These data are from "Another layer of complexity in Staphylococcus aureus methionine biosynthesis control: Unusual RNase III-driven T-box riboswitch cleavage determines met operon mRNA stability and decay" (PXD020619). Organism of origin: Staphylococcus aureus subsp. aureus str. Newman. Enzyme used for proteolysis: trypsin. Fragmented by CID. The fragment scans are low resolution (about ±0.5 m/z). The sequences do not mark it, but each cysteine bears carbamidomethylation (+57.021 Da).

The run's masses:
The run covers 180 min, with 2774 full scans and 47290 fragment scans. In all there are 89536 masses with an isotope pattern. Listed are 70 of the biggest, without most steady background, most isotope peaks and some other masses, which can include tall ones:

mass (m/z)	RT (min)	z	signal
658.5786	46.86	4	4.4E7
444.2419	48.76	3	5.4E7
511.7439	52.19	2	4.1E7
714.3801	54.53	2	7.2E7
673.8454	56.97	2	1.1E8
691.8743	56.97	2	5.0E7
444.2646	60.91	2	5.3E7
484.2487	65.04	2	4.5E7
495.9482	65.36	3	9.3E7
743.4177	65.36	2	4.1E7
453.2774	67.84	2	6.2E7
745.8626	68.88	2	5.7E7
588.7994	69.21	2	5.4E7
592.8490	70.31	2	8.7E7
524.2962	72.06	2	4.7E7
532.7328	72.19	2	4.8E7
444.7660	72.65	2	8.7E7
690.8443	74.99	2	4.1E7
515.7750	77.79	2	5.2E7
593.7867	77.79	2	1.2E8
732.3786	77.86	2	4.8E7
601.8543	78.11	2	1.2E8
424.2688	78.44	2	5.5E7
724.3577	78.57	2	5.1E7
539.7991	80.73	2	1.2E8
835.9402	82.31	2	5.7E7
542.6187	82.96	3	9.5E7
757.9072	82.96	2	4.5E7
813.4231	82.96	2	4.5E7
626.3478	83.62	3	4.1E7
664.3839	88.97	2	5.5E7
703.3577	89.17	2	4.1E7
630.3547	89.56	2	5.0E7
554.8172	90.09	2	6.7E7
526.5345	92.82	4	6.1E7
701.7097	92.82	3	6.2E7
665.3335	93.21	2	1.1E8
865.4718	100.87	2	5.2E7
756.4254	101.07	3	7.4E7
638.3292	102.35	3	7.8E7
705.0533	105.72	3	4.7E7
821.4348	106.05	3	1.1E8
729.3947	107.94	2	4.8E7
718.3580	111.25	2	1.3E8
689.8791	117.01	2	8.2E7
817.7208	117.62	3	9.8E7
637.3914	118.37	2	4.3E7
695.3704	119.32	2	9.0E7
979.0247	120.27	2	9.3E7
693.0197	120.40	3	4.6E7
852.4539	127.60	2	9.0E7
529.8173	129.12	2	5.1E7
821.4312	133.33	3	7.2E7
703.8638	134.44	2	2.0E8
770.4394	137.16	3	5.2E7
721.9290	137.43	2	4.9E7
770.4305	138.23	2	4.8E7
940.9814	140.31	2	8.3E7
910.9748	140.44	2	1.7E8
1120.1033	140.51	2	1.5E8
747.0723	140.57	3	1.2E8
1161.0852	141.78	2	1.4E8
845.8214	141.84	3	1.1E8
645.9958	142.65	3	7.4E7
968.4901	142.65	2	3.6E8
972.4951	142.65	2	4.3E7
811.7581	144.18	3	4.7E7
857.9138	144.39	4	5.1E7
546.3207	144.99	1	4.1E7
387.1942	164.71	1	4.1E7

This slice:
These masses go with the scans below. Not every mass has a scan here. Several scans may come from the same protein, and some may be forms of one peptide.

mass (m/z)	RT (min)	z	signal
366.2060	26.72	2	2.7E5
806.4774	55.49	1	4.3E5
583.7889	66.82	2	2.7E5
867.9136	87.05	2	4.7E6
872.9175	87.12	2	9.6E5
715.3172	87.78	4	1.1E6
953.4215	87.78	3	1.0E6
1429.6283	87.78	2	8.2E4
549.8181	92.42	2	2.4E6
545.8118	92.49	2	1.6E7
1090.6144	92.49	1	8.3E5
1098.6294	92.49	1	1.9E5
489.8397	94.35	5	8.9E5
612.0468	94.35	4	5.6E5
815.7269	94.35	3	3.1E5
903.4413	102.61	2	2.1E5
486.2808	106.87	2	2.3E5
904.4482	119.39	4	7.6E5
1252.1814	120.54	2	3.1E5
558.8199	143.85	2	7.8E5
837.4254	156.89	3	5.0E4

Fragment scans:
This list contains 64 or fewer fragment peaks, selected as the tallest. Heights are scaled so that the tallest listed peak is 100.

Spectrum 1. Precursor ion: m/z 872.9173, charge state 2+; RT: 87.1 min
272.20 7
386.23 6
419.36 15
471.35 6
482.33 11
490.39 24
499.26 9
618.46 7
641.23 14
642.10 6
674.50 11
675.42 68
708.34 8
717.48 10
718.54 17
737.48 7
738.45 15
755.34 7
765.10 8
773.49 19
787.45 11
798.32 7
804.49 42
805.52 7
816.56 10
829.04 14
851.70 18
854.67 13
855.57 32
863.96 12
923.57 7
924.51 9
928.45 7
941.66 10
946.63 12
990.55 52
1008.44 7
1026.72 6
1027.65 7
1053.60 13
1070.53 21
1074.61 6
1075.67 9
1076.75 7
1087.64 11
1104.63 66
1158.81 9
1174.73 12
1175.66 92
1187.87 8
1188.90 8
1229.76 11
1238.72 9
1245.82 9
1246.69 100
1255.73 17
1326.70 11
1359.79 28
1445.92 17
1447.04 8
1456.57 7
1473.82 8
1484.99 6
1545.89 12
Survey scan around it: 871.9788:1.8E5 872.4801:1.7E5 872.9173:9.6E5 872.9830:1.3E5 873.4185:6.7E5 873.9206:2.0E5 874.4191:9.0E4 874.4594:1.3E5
Marked peaks: 272.20 (y_2), 386.23 (b_4), 419.36 (y_3), 471.35 (a_5), 482.33 (b_5-NH3), 490.39 (y_4), 499.26 (b_5), 618.46 (y_5), 675.42 (y_6), 737.48 (b_8-H2O), 738.45 (b_8-NH3), 755.34 (b_8), 773.49 (y_14 2+), 787.45 (y_7-NH3), 804.49 (y_7), 805.52 (y_7 M+1), 863.96 (prec-H2O 2+), 923.57 (b_9-H2O), 924.51 (b_9-NH3), 941.66 (b_9), 990.55 (y_8), 1053.60 (b_10-NH3), 1070.53 (b_10), 1087.64 (y_9-NH3), 1104.63 (y_9), 1175.66 (y_10), 1229.76 (y_11-NH3), 1238.72 (b_12-NH3), 1246.69 (y_11), 1255.73 (b_12), 1326.70 (b_13), 1359.79 (y_12), 1473.82 (b_14), 1545.89 (y_14)
Best candidate: AQGEIAANWEGQAFSR[Label:13C(6)15N(4)] (confidence 99%)
Protein: Type VII secretion system extracellular protein A (esxA, P0C046)

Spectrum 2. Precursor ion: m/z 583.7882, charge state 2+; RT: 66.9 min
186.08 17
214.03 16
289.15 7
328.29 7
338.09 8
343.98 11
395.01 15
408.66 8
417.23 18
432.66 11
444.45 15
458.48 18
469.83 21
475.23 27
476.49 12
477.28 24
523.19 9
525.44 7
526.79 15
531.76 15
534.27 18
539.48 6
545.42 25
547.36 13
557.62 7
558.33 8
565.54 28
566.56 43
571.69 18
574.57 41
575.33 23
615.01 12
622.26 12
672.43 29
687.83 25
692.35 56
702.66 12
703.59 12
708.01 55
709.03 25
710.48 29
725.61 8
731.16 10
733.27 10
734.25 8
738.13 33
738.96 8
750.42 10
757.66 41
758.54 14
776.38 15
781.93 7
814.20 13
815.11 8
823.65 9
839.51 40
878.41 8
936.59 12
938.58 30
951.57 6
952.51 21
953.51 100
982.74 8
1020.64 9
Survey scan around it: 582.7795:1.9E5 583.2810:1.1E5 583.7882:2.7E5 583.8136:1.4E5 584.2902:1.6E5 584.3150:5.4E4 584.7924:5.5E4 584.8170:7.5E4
Marked peaks: 186.08 (a_2), 214.03 (b_2), 289.15 (y_2), 328.29 (b_3), 417.23 (y_3), 475.23 (b_4), 477.28 (y_7 2+), 526.79 (y_8 2+), 545.42 (y_4), 574.57 (prec-H2O 2+), 622.26 (b_5), 692.35 (y_5), 733.27 (b_6-NH3), 750.42 (b_6), 839.51 (y_6), 878.41 (b_7), 953.51 (y_7)
Best candidate: NVNFFQQNR (confidence 99%)
Protein: Uncharacterized protein (NWMN_0024, A0A0H3K660)

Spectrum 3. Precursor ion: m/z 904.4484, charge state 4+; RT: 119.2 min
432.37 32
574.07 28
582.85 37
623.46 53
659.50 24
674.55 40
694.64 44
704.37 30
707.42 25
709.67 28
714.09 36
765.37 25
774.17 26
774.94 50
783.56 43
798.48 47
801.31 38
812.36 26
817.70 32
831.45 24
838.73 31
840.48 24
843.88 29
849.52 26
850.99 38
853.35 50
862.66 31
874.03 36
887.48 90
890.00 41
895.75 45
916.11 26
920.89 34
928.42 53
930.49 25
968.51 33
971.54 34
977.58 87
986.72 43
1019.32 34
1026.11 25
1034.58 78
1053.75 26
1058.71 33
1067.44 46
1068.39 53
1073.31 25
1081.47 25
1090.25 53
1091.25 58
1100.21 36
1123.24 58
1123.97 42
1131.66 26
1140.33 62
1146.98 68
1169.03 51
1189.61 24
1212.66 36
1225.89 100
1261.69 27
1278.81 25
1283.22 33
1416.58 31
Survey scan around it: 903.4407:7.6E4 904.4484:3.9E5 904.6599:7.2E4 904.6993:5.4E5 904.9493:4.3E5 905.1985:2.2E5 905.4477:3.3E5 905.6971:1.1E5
Marked peaks: 623.46 (y_5), 694.64 (y_6), 765.37 (y_7), 798.48 (y_24 3+), 831.45 (y_18 2+), 971.54 (y_28 3+), 977.58 (b_18 2+), 1067.44 (y_11), 1068.39 (y_22 2+), 1140.33 (b_21 2+), 1169.03 (b_22 2+), 1225.89 (b_24 2+), 1261.69 (y_14-NH3), 1278.81 (y_14)
Best candidate: LGSTADASEFENKEPYDVLIVGGGPASGSAAIYTAR at M+1 (confidence 70%) or LGSTADASEFEN[Deamidated]KEPYDVLIVGGGPASGSAAIYTAR (confidence 10%)
Protein: Alkyl hydroperoxide reductase subunit F (ahpF, P66012), if the peptide is right

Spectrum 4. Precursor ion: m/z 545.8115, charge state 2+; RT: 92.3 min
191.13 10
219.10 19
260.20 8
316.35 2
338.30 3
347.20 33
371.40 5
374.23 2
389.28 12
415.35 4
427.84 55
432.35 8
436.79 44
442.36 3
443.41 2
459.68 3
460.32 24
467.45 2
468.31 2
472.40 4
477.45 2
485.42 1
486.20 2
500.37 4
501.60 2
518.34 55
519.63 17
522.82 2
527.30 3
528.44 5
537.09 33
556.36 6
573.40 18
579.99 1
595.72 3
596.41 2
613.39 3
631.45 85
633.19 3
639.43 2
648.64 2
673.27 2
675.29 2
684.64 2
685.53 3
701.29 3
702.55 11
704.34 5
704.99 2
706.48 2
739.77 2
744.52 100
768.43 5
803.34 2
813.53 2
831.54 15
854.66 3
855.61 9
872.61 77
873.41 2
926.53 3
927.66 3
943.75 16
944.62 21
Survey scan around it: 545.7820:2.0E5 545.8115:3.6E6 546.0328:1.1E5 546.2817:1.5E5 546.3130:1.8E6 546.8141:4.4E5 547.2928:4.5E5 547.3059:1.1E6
Marked peaks: 191.13 (a_2), 219.10 (b_2), 260.20 (y_2), 347.20 (b_3), 389.28 (y_3), 427.84 (y_7-H2O 2+), 432.35 (a_4), 436.79 (y_7 2+), 442.36 (b_4-H2O), 460.32 (b_4), 472.40 (y_8 2+), 500.37 (y_4-H2O), 518.34 (y_4), 537.09 (prec-H2O 2+), 556.36 (b_5-NH3), 573.40 (b_5), 613.39 (y_5-H2O), 631.45 (y_5), 685.53 (b_6-NH3), 702.55 (b_6), 744.52 (y_6), 813.53 (b_7-H2O), 831.54 (b_7), 854.66 (y_7-H2O), 855.61 (y_7-NH3), 872.61 (y_7), 943.75 (y_8), 944.62 (b_8)
Best candidate: FAQLLEEIK (confidence 99%)
Protein: Type VII secretion system extracellular protein A (esxA, P0C046)

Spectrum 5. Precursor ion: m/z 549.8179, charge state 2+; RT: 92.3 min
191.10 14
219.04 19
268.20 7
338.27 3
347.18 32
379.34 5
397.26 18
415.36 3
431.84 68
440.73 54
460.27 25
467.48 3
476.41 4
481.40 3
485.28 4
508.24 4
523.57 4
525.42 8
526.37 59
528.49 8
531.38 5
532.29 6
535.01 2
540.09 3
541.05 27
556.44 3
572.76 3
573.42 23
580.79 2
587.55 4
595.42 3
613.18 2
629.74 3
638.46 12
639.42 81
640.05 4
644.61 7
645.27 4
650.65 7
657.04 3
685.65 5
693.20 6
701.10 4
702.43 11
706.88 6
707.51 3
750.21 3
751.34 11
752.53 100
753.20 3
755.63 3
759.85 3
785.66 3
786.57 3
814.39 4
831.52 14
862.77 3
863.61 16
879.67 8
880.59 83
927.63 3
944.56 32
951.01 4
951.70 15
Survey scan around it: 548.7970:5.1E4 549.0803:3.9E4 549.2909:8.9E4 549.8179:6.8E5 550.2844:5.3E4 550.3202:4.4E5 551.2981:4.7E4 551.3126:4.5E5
Compared with scan 4, the neutral mass is about 8.01 Da heavier. Recurring here: that scan's b_2, b_3, b_4, b_5, b_6, b_7 and b_8. Moved by the same mass: that scan's y_2 to 268.20, y_3 to 397.26, y_4 to 526.37, y_5 to 639.42, y_6 to 752.53.
Marked peaks: 191.10 (a_2), 219.04 (b_2), 268.20 (y_2), 347.18 (b_3), 379.34 (y_3-H2O), 397.26 (y_3), 431.84 (y_7-H2O 2+), 440.73 (y_7 2+), 460.27 (b_4), 508.24 (y_4-H2O), 526.37 (y_4), 541.05 (prec-H2O 2+), 556.44 (b_5-NH3), 573.42 (b_5), 639.42 (y_5), 702.43 (b_6), 752.53 (y_6), 814.39 (b_7-NH3), 831.52 (b_7), 863.61 (y_7-NH3), 880.59 (y_7), 944.56 (b_8), 951.70 (y_8)
Best candidate: FAQLLEEIK[Label:13C(6)15N(2)] (confidence 99%)
Protein: Type VII secretion system extracellular protein A (esxA, P0C046)

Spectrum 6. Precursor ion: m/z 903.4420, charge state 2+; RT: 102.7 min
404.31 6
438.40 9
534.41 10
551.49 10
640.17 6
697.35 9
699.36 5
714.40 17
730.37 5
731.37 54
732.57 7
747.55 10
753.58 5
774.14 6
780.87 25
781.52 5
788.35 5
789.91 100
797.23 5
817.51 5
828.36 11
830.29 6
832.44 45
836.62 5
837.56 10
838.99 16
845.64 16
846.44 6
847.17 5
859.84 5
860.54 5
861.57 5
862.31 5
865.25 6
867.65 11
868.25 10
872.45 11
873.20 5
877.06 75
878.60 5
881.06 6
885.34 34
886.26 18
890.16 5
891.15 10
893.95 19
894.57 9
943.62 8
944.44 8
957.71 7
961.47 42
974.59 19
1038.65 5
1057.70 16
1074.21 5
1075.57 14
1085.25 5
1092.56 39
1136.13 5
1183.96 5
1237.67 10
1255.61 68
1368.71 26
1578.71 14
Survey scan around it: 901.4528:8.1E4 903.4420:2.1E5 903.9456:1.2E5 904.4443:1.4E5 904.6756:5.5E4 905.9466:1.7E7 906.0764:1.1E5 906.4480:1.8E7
Marked peaks: 404.31 (y_3), 438.40 (b_4), 534.41 (b_5-NH3), 551.49 (b_5), 697.35 (b_6-NH3), 714.40 (b_6 or y_6-NH3), 731.37 (y_6), 789.91 (y_13 2+), 817.51 (a_7), 832.44 (y_7), 837.56 (b_14 2+), 845.64 (b_7), 847.17 (y_14 2+), 894.57 (prec-H2O 2+), 961.47 (y_8), 974.59 (b_8), 1057.70 (b_9-H2O), 1075.57 (b_9), 1092.56 (y_9), 1255.61 (y_10), 1368.71 (y_11), 1578.71 (y_13)
Best candidate: INPIIYMETPTEDRN (confidence 99%)
Protein: Uncharacterized protein (NWMN_0024, A0A0H3K660)

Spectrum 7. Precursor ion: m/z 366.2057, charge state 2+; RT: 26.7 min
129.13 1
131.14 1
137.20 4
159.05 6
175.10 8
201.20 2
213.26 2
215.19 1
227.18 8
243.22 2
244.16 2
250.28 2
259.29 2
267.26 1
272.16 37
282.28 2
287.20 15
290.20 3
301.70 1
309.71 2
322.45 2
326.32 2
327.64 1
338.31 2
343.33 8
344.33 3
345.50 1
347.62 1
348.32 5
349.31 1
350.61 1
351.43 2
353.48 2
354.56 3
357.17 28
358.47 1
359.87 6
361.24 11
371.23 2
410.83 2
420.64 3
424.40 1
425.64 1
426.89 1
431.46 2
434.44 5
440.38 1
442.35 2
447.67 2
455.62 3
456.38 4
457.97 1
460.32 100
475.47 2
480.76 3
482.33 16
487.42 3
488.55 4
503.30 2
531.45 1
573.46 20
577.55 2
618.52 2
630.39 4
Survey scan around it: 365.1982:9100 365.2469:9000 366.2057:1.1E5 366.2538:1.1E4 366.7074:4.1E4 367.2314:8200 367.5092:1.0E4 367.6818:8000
Marked peaks: 159.05 (b_2), 175.10 (y_1), 244.16 (a_3), 272.16 (b_3), 287.20 (y_5 2+), 290.20 (y_2), 357.17 (prec-H2O 2+), 361.24 (y_3), 371.23 (b_4), 460.32 (y_4), 573.46 (y_5), 630.39 (y_6)
Best candidate: TGIVADR (confidence 99%)
Protein: Alkyl hydroperoxide reductase subunit F (ahpF, P66012)

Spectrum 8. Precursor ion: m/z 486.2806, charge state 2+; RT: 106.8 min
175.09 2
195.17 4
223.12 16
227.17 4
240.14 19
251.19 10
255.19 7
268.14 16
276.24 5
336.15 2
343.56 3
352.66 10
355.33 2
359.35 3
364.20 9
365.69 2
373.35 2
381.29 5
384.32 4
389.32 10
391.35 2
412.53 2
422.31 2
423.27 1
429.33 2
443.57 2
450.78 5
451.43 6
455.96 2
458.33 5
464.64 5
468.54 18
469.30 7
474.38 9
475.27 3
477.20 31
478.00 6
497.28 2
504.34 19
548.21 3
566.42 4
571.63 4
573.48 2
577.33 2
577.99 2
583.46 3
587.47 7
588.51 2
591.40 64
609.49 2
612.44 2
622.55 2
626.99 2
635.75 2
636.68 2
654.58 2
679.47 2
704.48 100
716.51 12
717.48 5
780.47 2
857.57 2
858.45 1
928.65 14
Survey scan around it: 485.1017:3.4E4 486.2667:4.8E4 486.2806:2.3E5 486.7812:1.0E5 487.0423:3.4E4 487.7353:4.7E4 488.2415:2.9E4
Marked peaks: 240.14 (a_2), 251.19 (b_2-NH3), 268.14 (b_2), 276.24 (y_2), 352.66 (y_6 2+), 364.20 (b_3-NH3), 381.29 (b_3), 389.32 (y_3), 451.43 (b_4-NH3), 468.54 (b_4), 477.20 (prec-H2O 2+), 504.34 (y_4), 566.42 (b_5-NH3), 583.46 (b_5), 591.40 (y_5), 704.48 (y_6)
Best candidate: [Delta:H(2)C(2)]-QILSDLTR (confidence 60%)
Protein: Type VII secretion system extracellular protein A (esxA, P0C046), if the peptide is right

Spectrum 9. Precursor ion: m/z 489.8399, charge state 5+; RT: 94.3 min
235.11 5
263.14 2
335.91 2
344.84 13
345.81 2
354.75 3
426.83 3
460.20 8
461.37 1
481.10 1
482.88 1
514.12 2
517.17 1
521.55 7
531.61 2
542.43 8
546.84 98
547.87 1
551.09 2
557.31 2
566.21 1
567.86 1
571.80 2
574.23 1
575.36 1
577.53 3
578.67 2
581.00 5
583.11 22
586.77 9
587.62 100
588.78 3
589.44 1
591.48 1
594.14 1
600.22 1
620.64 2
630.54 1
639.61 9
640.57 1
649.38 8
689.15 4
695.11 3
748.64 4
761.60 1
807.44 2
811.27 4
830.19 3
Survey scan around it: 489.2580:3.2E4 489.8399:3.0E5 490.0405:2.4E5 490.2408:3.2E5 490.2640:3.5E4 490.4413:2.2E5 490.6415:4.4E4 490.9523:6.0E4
Marked peaks: 235.11 (a_2), 263.14 (b_2), 344.84 (y_6 2+), 460.20 (y_4), 461.37 (y_4 M+1), 514.12 (y_13 3+), 586.77 (b_14 3+), 639.61 (y_11 2+), 649.38 (y_16 3+)
Best candidate: VYTHFEEYVTDHVHPMTALR (confidence 99%)
Protein: Citrate synthase (citZ, A0A0H3K8Z0)

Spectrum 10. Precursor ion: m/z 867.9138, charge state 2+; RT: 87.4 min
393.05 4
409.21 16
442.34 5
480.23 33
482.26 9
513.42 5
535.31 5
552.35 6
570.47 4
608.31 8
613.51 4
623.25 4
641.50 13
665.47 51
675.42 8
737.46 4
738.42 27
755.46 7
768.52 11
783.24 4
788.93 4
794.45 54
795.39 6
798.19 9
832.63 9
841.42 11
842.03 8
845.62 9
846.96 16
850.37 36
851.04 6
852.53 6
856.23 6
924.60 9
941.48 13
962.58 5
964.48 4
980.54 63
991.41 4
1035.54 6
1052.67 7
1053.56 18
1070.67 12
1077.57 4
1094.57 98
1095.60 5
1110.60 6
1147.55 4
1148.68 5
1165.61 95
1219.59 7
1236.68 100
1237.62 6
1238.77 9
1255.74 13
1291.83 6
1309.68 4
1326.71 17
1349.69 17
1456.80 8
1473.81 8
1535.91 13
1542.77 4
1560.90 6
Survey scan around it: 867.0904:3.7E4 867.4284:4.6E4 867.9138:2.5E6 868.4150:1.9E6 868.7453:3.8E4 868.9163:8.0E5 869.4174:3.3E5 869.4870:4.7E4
Against scan 1, this peptide measures about 10.01 Da lighter. Shared peaks include that scan's b_8, b_9, b_10, b_12, b_13 and b_14. Shifted by that mass: that scan's y_3 to 409.21, y_4 to 480.23, y_5 to 608.31, y_6 to 665.47, y_7 to 794.45.
Marked peaks: 409.21 (y_3), 480.23 (y_4), 482.26 (b_5-NH3), 552.35 (b_6-H2O), 570.47 (b_6), 608.31 (y_5), 613.51 (a_7), 623.25 (b_7-H2O), 641.50 (b_7), 665.47 (y_6), 675.42 (y_12 2+), 737.46 (b_8-H2O), 738.42 (b_8-NH3), 755.46 (b_8), 768.52 (y_14 2+), 794.45 (y_7), 795.39 (y_7 M+1), 832.63 (y_15 2+), 941.48 (b_9), 962.58 (y_8-H2O), 980.54 (y_8), 1052.67 (b_10-H2O), 1053.56 (b_10-NH3), 1070.67 (b_10), 1077.57 (y_9-NH3), 1094.57 (y_9), 1095.60 (y_9 M+1), 1110.60 (b_11-NH3), 1147.55 (y_10-H2O), 1148.68 (y_10-NH3), 1165.61 (y_10), 1219.59 (y_11-NH3), 1236.68 (y_11), 1255.74 (b_12), 1309.68 (b_13-NH3), 1326.71 (b_13), 1349.69 (y_12), 1456.80 (b_14-NH3), 1473.81 (b_14), 1535.91 (y_14), 1542.77 (b_15-H2O), 1560.90 (b_15)
Best candidate: AQGEIAANWEGQAFSR (confidence 99%)
Protein: Type VII secretion system extracellular protein A (esxA, P0C046)

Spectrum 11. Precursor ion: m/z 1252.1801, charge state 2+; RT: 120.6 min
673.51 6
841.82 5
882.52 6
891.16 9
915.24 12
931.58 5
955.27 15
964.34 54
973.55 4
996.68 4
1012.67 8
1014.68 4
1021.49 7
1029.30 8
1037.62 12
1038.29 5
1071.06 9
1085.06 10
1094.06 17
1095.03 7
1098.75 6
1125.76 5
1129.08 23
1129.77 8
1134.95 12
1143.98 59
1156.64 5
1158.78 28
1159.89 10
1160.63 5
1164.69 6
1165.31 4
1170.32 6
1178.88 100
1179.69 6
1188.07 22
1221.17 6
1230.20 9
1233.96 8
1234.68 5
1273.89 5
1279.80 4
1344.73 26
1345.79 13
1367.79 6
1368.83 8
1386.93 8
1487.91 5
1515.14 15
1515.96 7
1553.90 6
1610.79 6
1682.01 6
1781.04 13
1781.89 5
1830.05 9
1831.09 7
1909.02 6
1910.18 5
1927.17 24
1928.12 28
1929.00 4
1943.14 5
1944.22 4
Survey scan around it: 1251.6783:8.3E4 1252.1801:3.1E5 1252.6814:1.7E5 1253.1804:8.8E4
Marked peaks: none
Best candidate: no peptide assigned

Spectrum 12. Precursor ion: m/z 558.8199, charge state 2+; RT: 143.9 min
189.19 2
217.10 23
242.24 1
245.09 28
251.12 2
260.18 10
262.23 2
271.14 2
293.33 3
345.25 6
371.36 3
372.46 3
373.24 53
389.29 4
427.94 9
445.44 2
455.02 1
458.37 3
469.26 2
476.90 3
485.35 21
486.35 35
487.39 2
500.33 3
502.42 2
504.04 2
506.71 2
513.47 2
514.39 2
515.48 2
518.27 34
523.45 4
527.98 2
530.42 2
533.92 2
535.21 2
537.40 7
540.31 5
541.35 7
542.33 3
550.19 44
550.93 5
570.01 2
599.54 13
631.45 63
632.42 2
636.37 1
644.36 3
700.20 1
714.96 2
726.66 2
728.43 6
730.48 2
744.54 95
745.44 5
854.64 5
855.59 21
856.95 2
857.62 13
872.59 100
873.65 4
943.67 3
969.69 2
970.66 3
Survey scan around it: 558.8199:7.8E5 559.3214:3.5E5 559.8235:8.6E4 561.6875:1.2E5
Compared with scan 4, the neutral mass is about 26.02 Da heavier. Recurring here: that scan's y_2, y_3, y_4, y_5, y_6, y_7 and y_8. Shifted by that mass: scan 4's b_2 to 245.09, b_3 to 373.24, b_4 to 486.35, b_5 to 599.54, b_6 to 728.43.
Marked peaks: 217.10 (a_2), 245.09 (b_2), 260.18 (y_2), 345.25 (a_3), 371.36 (y_3-H2O), 373.24 (b_3), 389.29 (y_3), 427.94 (y_7-H2O 2+), 458.37 (a_4), 486.35 (b_4), 487.39 (b_4 M+1), 500.33 (y_4-H2O), 518.27 (y_4), 550.19 (prec-H2O 2+), 599.54 (b_5), 631.45 (y_5), 632.42 (y_5 M+1), 728.43 (b_6), 744.54 (y_6), 745.44 (y_6 M+1), 854.64 (y_7-H2O), 855.59 (y_7-NH3), 857.62 (b_7), 872.59 (y_7), 873.65 (y_7 M+1), 943.67 (y_8), 970.66 (b_8)
Best candidate: [Delta:H(2)C(2)]-FAQLLEEIK (confidence 90%)
Protein: Type VII secretion system extracellular protein A (esxA, P0C046)

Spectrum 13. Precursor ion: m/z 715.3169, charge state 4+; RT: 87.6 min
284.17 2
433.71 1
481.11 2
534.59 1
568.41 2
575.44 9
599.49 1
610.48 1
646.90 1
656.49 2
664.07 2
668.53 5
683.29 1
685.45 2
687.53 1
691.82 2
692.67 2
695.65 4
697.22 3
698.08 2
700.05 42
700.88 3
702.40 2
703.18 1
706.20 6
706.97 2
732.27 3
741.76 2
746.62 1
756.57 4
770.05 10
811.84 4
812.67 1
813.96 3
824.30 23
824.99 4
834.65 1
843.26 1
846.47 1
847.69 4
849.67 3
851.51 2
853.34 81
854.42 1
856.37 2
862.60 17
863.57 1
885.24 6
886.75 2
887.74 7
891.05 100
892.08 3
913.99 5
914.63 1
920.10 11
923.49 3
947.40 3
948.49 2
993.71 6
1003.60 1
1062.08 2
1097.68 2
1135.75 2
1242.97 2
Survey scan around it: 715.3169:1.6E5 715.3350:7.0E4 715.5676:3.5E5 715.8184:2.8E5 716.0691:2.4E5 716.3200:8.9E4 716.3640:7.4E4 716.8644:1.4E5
Marked peaks: 575.44 (y_14 3+), 756.57 (y_12 2+), 770.05 (y_19 3+), 813.96 (y_13 2+), 824.30 (y_20 3+), 853.34 (y_21 3+), 862.60 (y_14 2+), 891.05 (y_22 3+), 920.10 (y_15 2+), 993.71 (y_16 2+)
Best candidate: TSLSYIAHFDPDAENESDENRYER (confidence 99%)
Protein: Citrate synthase (citZ, A0A0H3K8Z0)

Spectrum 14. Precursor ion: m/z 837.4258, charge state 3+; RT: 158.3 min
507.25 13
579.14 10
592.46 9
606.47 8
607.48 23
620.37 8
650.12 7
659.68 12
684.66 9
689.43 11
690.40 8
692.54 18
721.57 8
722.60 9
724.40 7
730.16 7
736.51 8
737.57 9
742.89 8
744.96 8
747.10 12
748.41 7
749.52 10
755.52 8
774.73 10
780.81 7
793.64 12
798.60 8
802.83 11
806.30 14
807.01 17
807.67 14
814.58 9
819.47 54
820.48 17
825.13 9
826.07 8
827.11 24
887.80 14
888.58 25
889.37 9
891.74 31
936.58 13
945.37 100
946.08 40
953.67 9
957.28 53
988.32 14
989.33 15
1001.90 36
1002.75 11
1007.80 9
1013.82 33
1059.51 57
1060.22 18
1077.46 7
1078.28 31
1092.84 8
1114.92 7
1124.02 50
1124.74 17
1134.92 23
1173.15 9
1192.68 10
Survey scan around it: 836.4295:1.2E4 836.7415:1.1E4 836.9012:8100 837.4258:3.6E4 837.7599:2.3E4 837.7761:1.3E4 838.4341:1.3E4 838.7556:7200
Marked peaks: 592.46 (y_5), 736.51 (y_7), 798.60 (y_15 2+), 827.11 (y_16 2+), 887.80 (b_16 2+), 891.74 (y_17 2+), 936.58 (y_9), 957.28 (y_18 2+), 1013.82 (y_19 2+), 1078.28 (y_20 2+), 1134.92 (y_21 2+)
Best candidate: QLLELMEGNVEFVASLGSDDKSK at M+1 (confidence 95%)
Protein: a variant or close relative of Alkyl hydroperoxide reductase subunit F (ahpF, P66012)

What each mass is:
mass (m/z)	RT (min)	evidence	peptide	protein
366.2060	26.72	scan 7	TGIVADR	ahpF
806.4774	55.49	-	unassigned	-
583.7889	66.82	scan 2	NVNFFQQNR	Uncharacterized protein (A0A0H3K660)
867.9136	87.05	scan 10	AQGEIAANWEGQAFSR	esxA
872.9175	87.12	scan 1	AQGEIAANWEGQAFSR[Label:13C(6)15N(4)]	esxA
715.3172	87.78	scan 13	TSLSYIAHFDPDAENESDENRYER	citZ
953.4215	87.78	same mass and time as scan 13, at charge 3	TSLSYIAHFDPDAENESDENRYER	citZ
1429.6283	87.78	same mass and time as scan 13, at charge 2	TSLSYIAHFDPDAENESDENRYER	citZ
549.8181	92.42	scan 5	FAQLLEEIK[Label:13C(6)15N(2)]	esxA
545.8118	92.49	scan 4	FAQLLEEIK	esxA
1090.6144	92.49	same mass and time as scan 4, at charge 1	FAQLLEEIK	esxA
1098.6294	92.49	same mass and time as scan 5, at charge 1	FAQLLEEIK[Label:13C(6)15N(2)]	esxA
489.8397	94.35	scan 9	VYTHFEEYVTDHVHPMTALR	citZ
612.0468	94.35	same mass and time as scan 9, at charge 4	VYTHFEEYVTDHVHPMTALR	citZ
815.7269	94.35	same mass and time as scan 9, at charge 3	VYTHFEEYVTDHVHPMTALR	citZ
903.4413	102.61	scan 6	INPIIYMETPTEDRN	Uncharacterized protein (A0A0H3K660)
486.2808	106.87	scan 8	[Delta:H(2)C(2)]-QILSDLTR (uncertain)	esxA, if the peptide is right
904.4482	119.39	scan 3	LGSTADASEFENKEPYDVLIVGGGPASGSAAIYTAR at M+1 (uncertain)	ahpF, if the peptide is right
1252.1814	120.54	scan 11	unassigned	-
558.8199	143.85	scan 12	[Delta:H(2)C(2)]-FAQLLEEIK	esxA
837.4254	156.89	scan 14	QLLELMEGNVEFVASLGSDDKSK at M+1	a variant or close relative of ahpF

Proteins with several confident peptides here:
- Scans 1, 4, 5, 10 and 12: 2 peptides of Type VII secretion system extracellular protein A (esxA, P0C046). These scans cover residues 35-50 and 65-73 of its 97 residues. Scan 8 may belong here too.
- Scans 2 and 6: 2 peptides of Uncharacterized protein (NWMN_0024, A0A0H3K660). These scans cover residues 143-151 and 567-581 of its 581 residues.
- Scans 7 and 14: 2 peptides of Alkyl hydroperoxide reductase subunit F (ahpF, P66012) or of its close relatives. Scan 3 may belong here too.
- Scans 9 and 13: 2 peptides of Citrate synthase (citZ, A0A0H3K8Z0). These scans cover residues 77-120 of its 373 residues.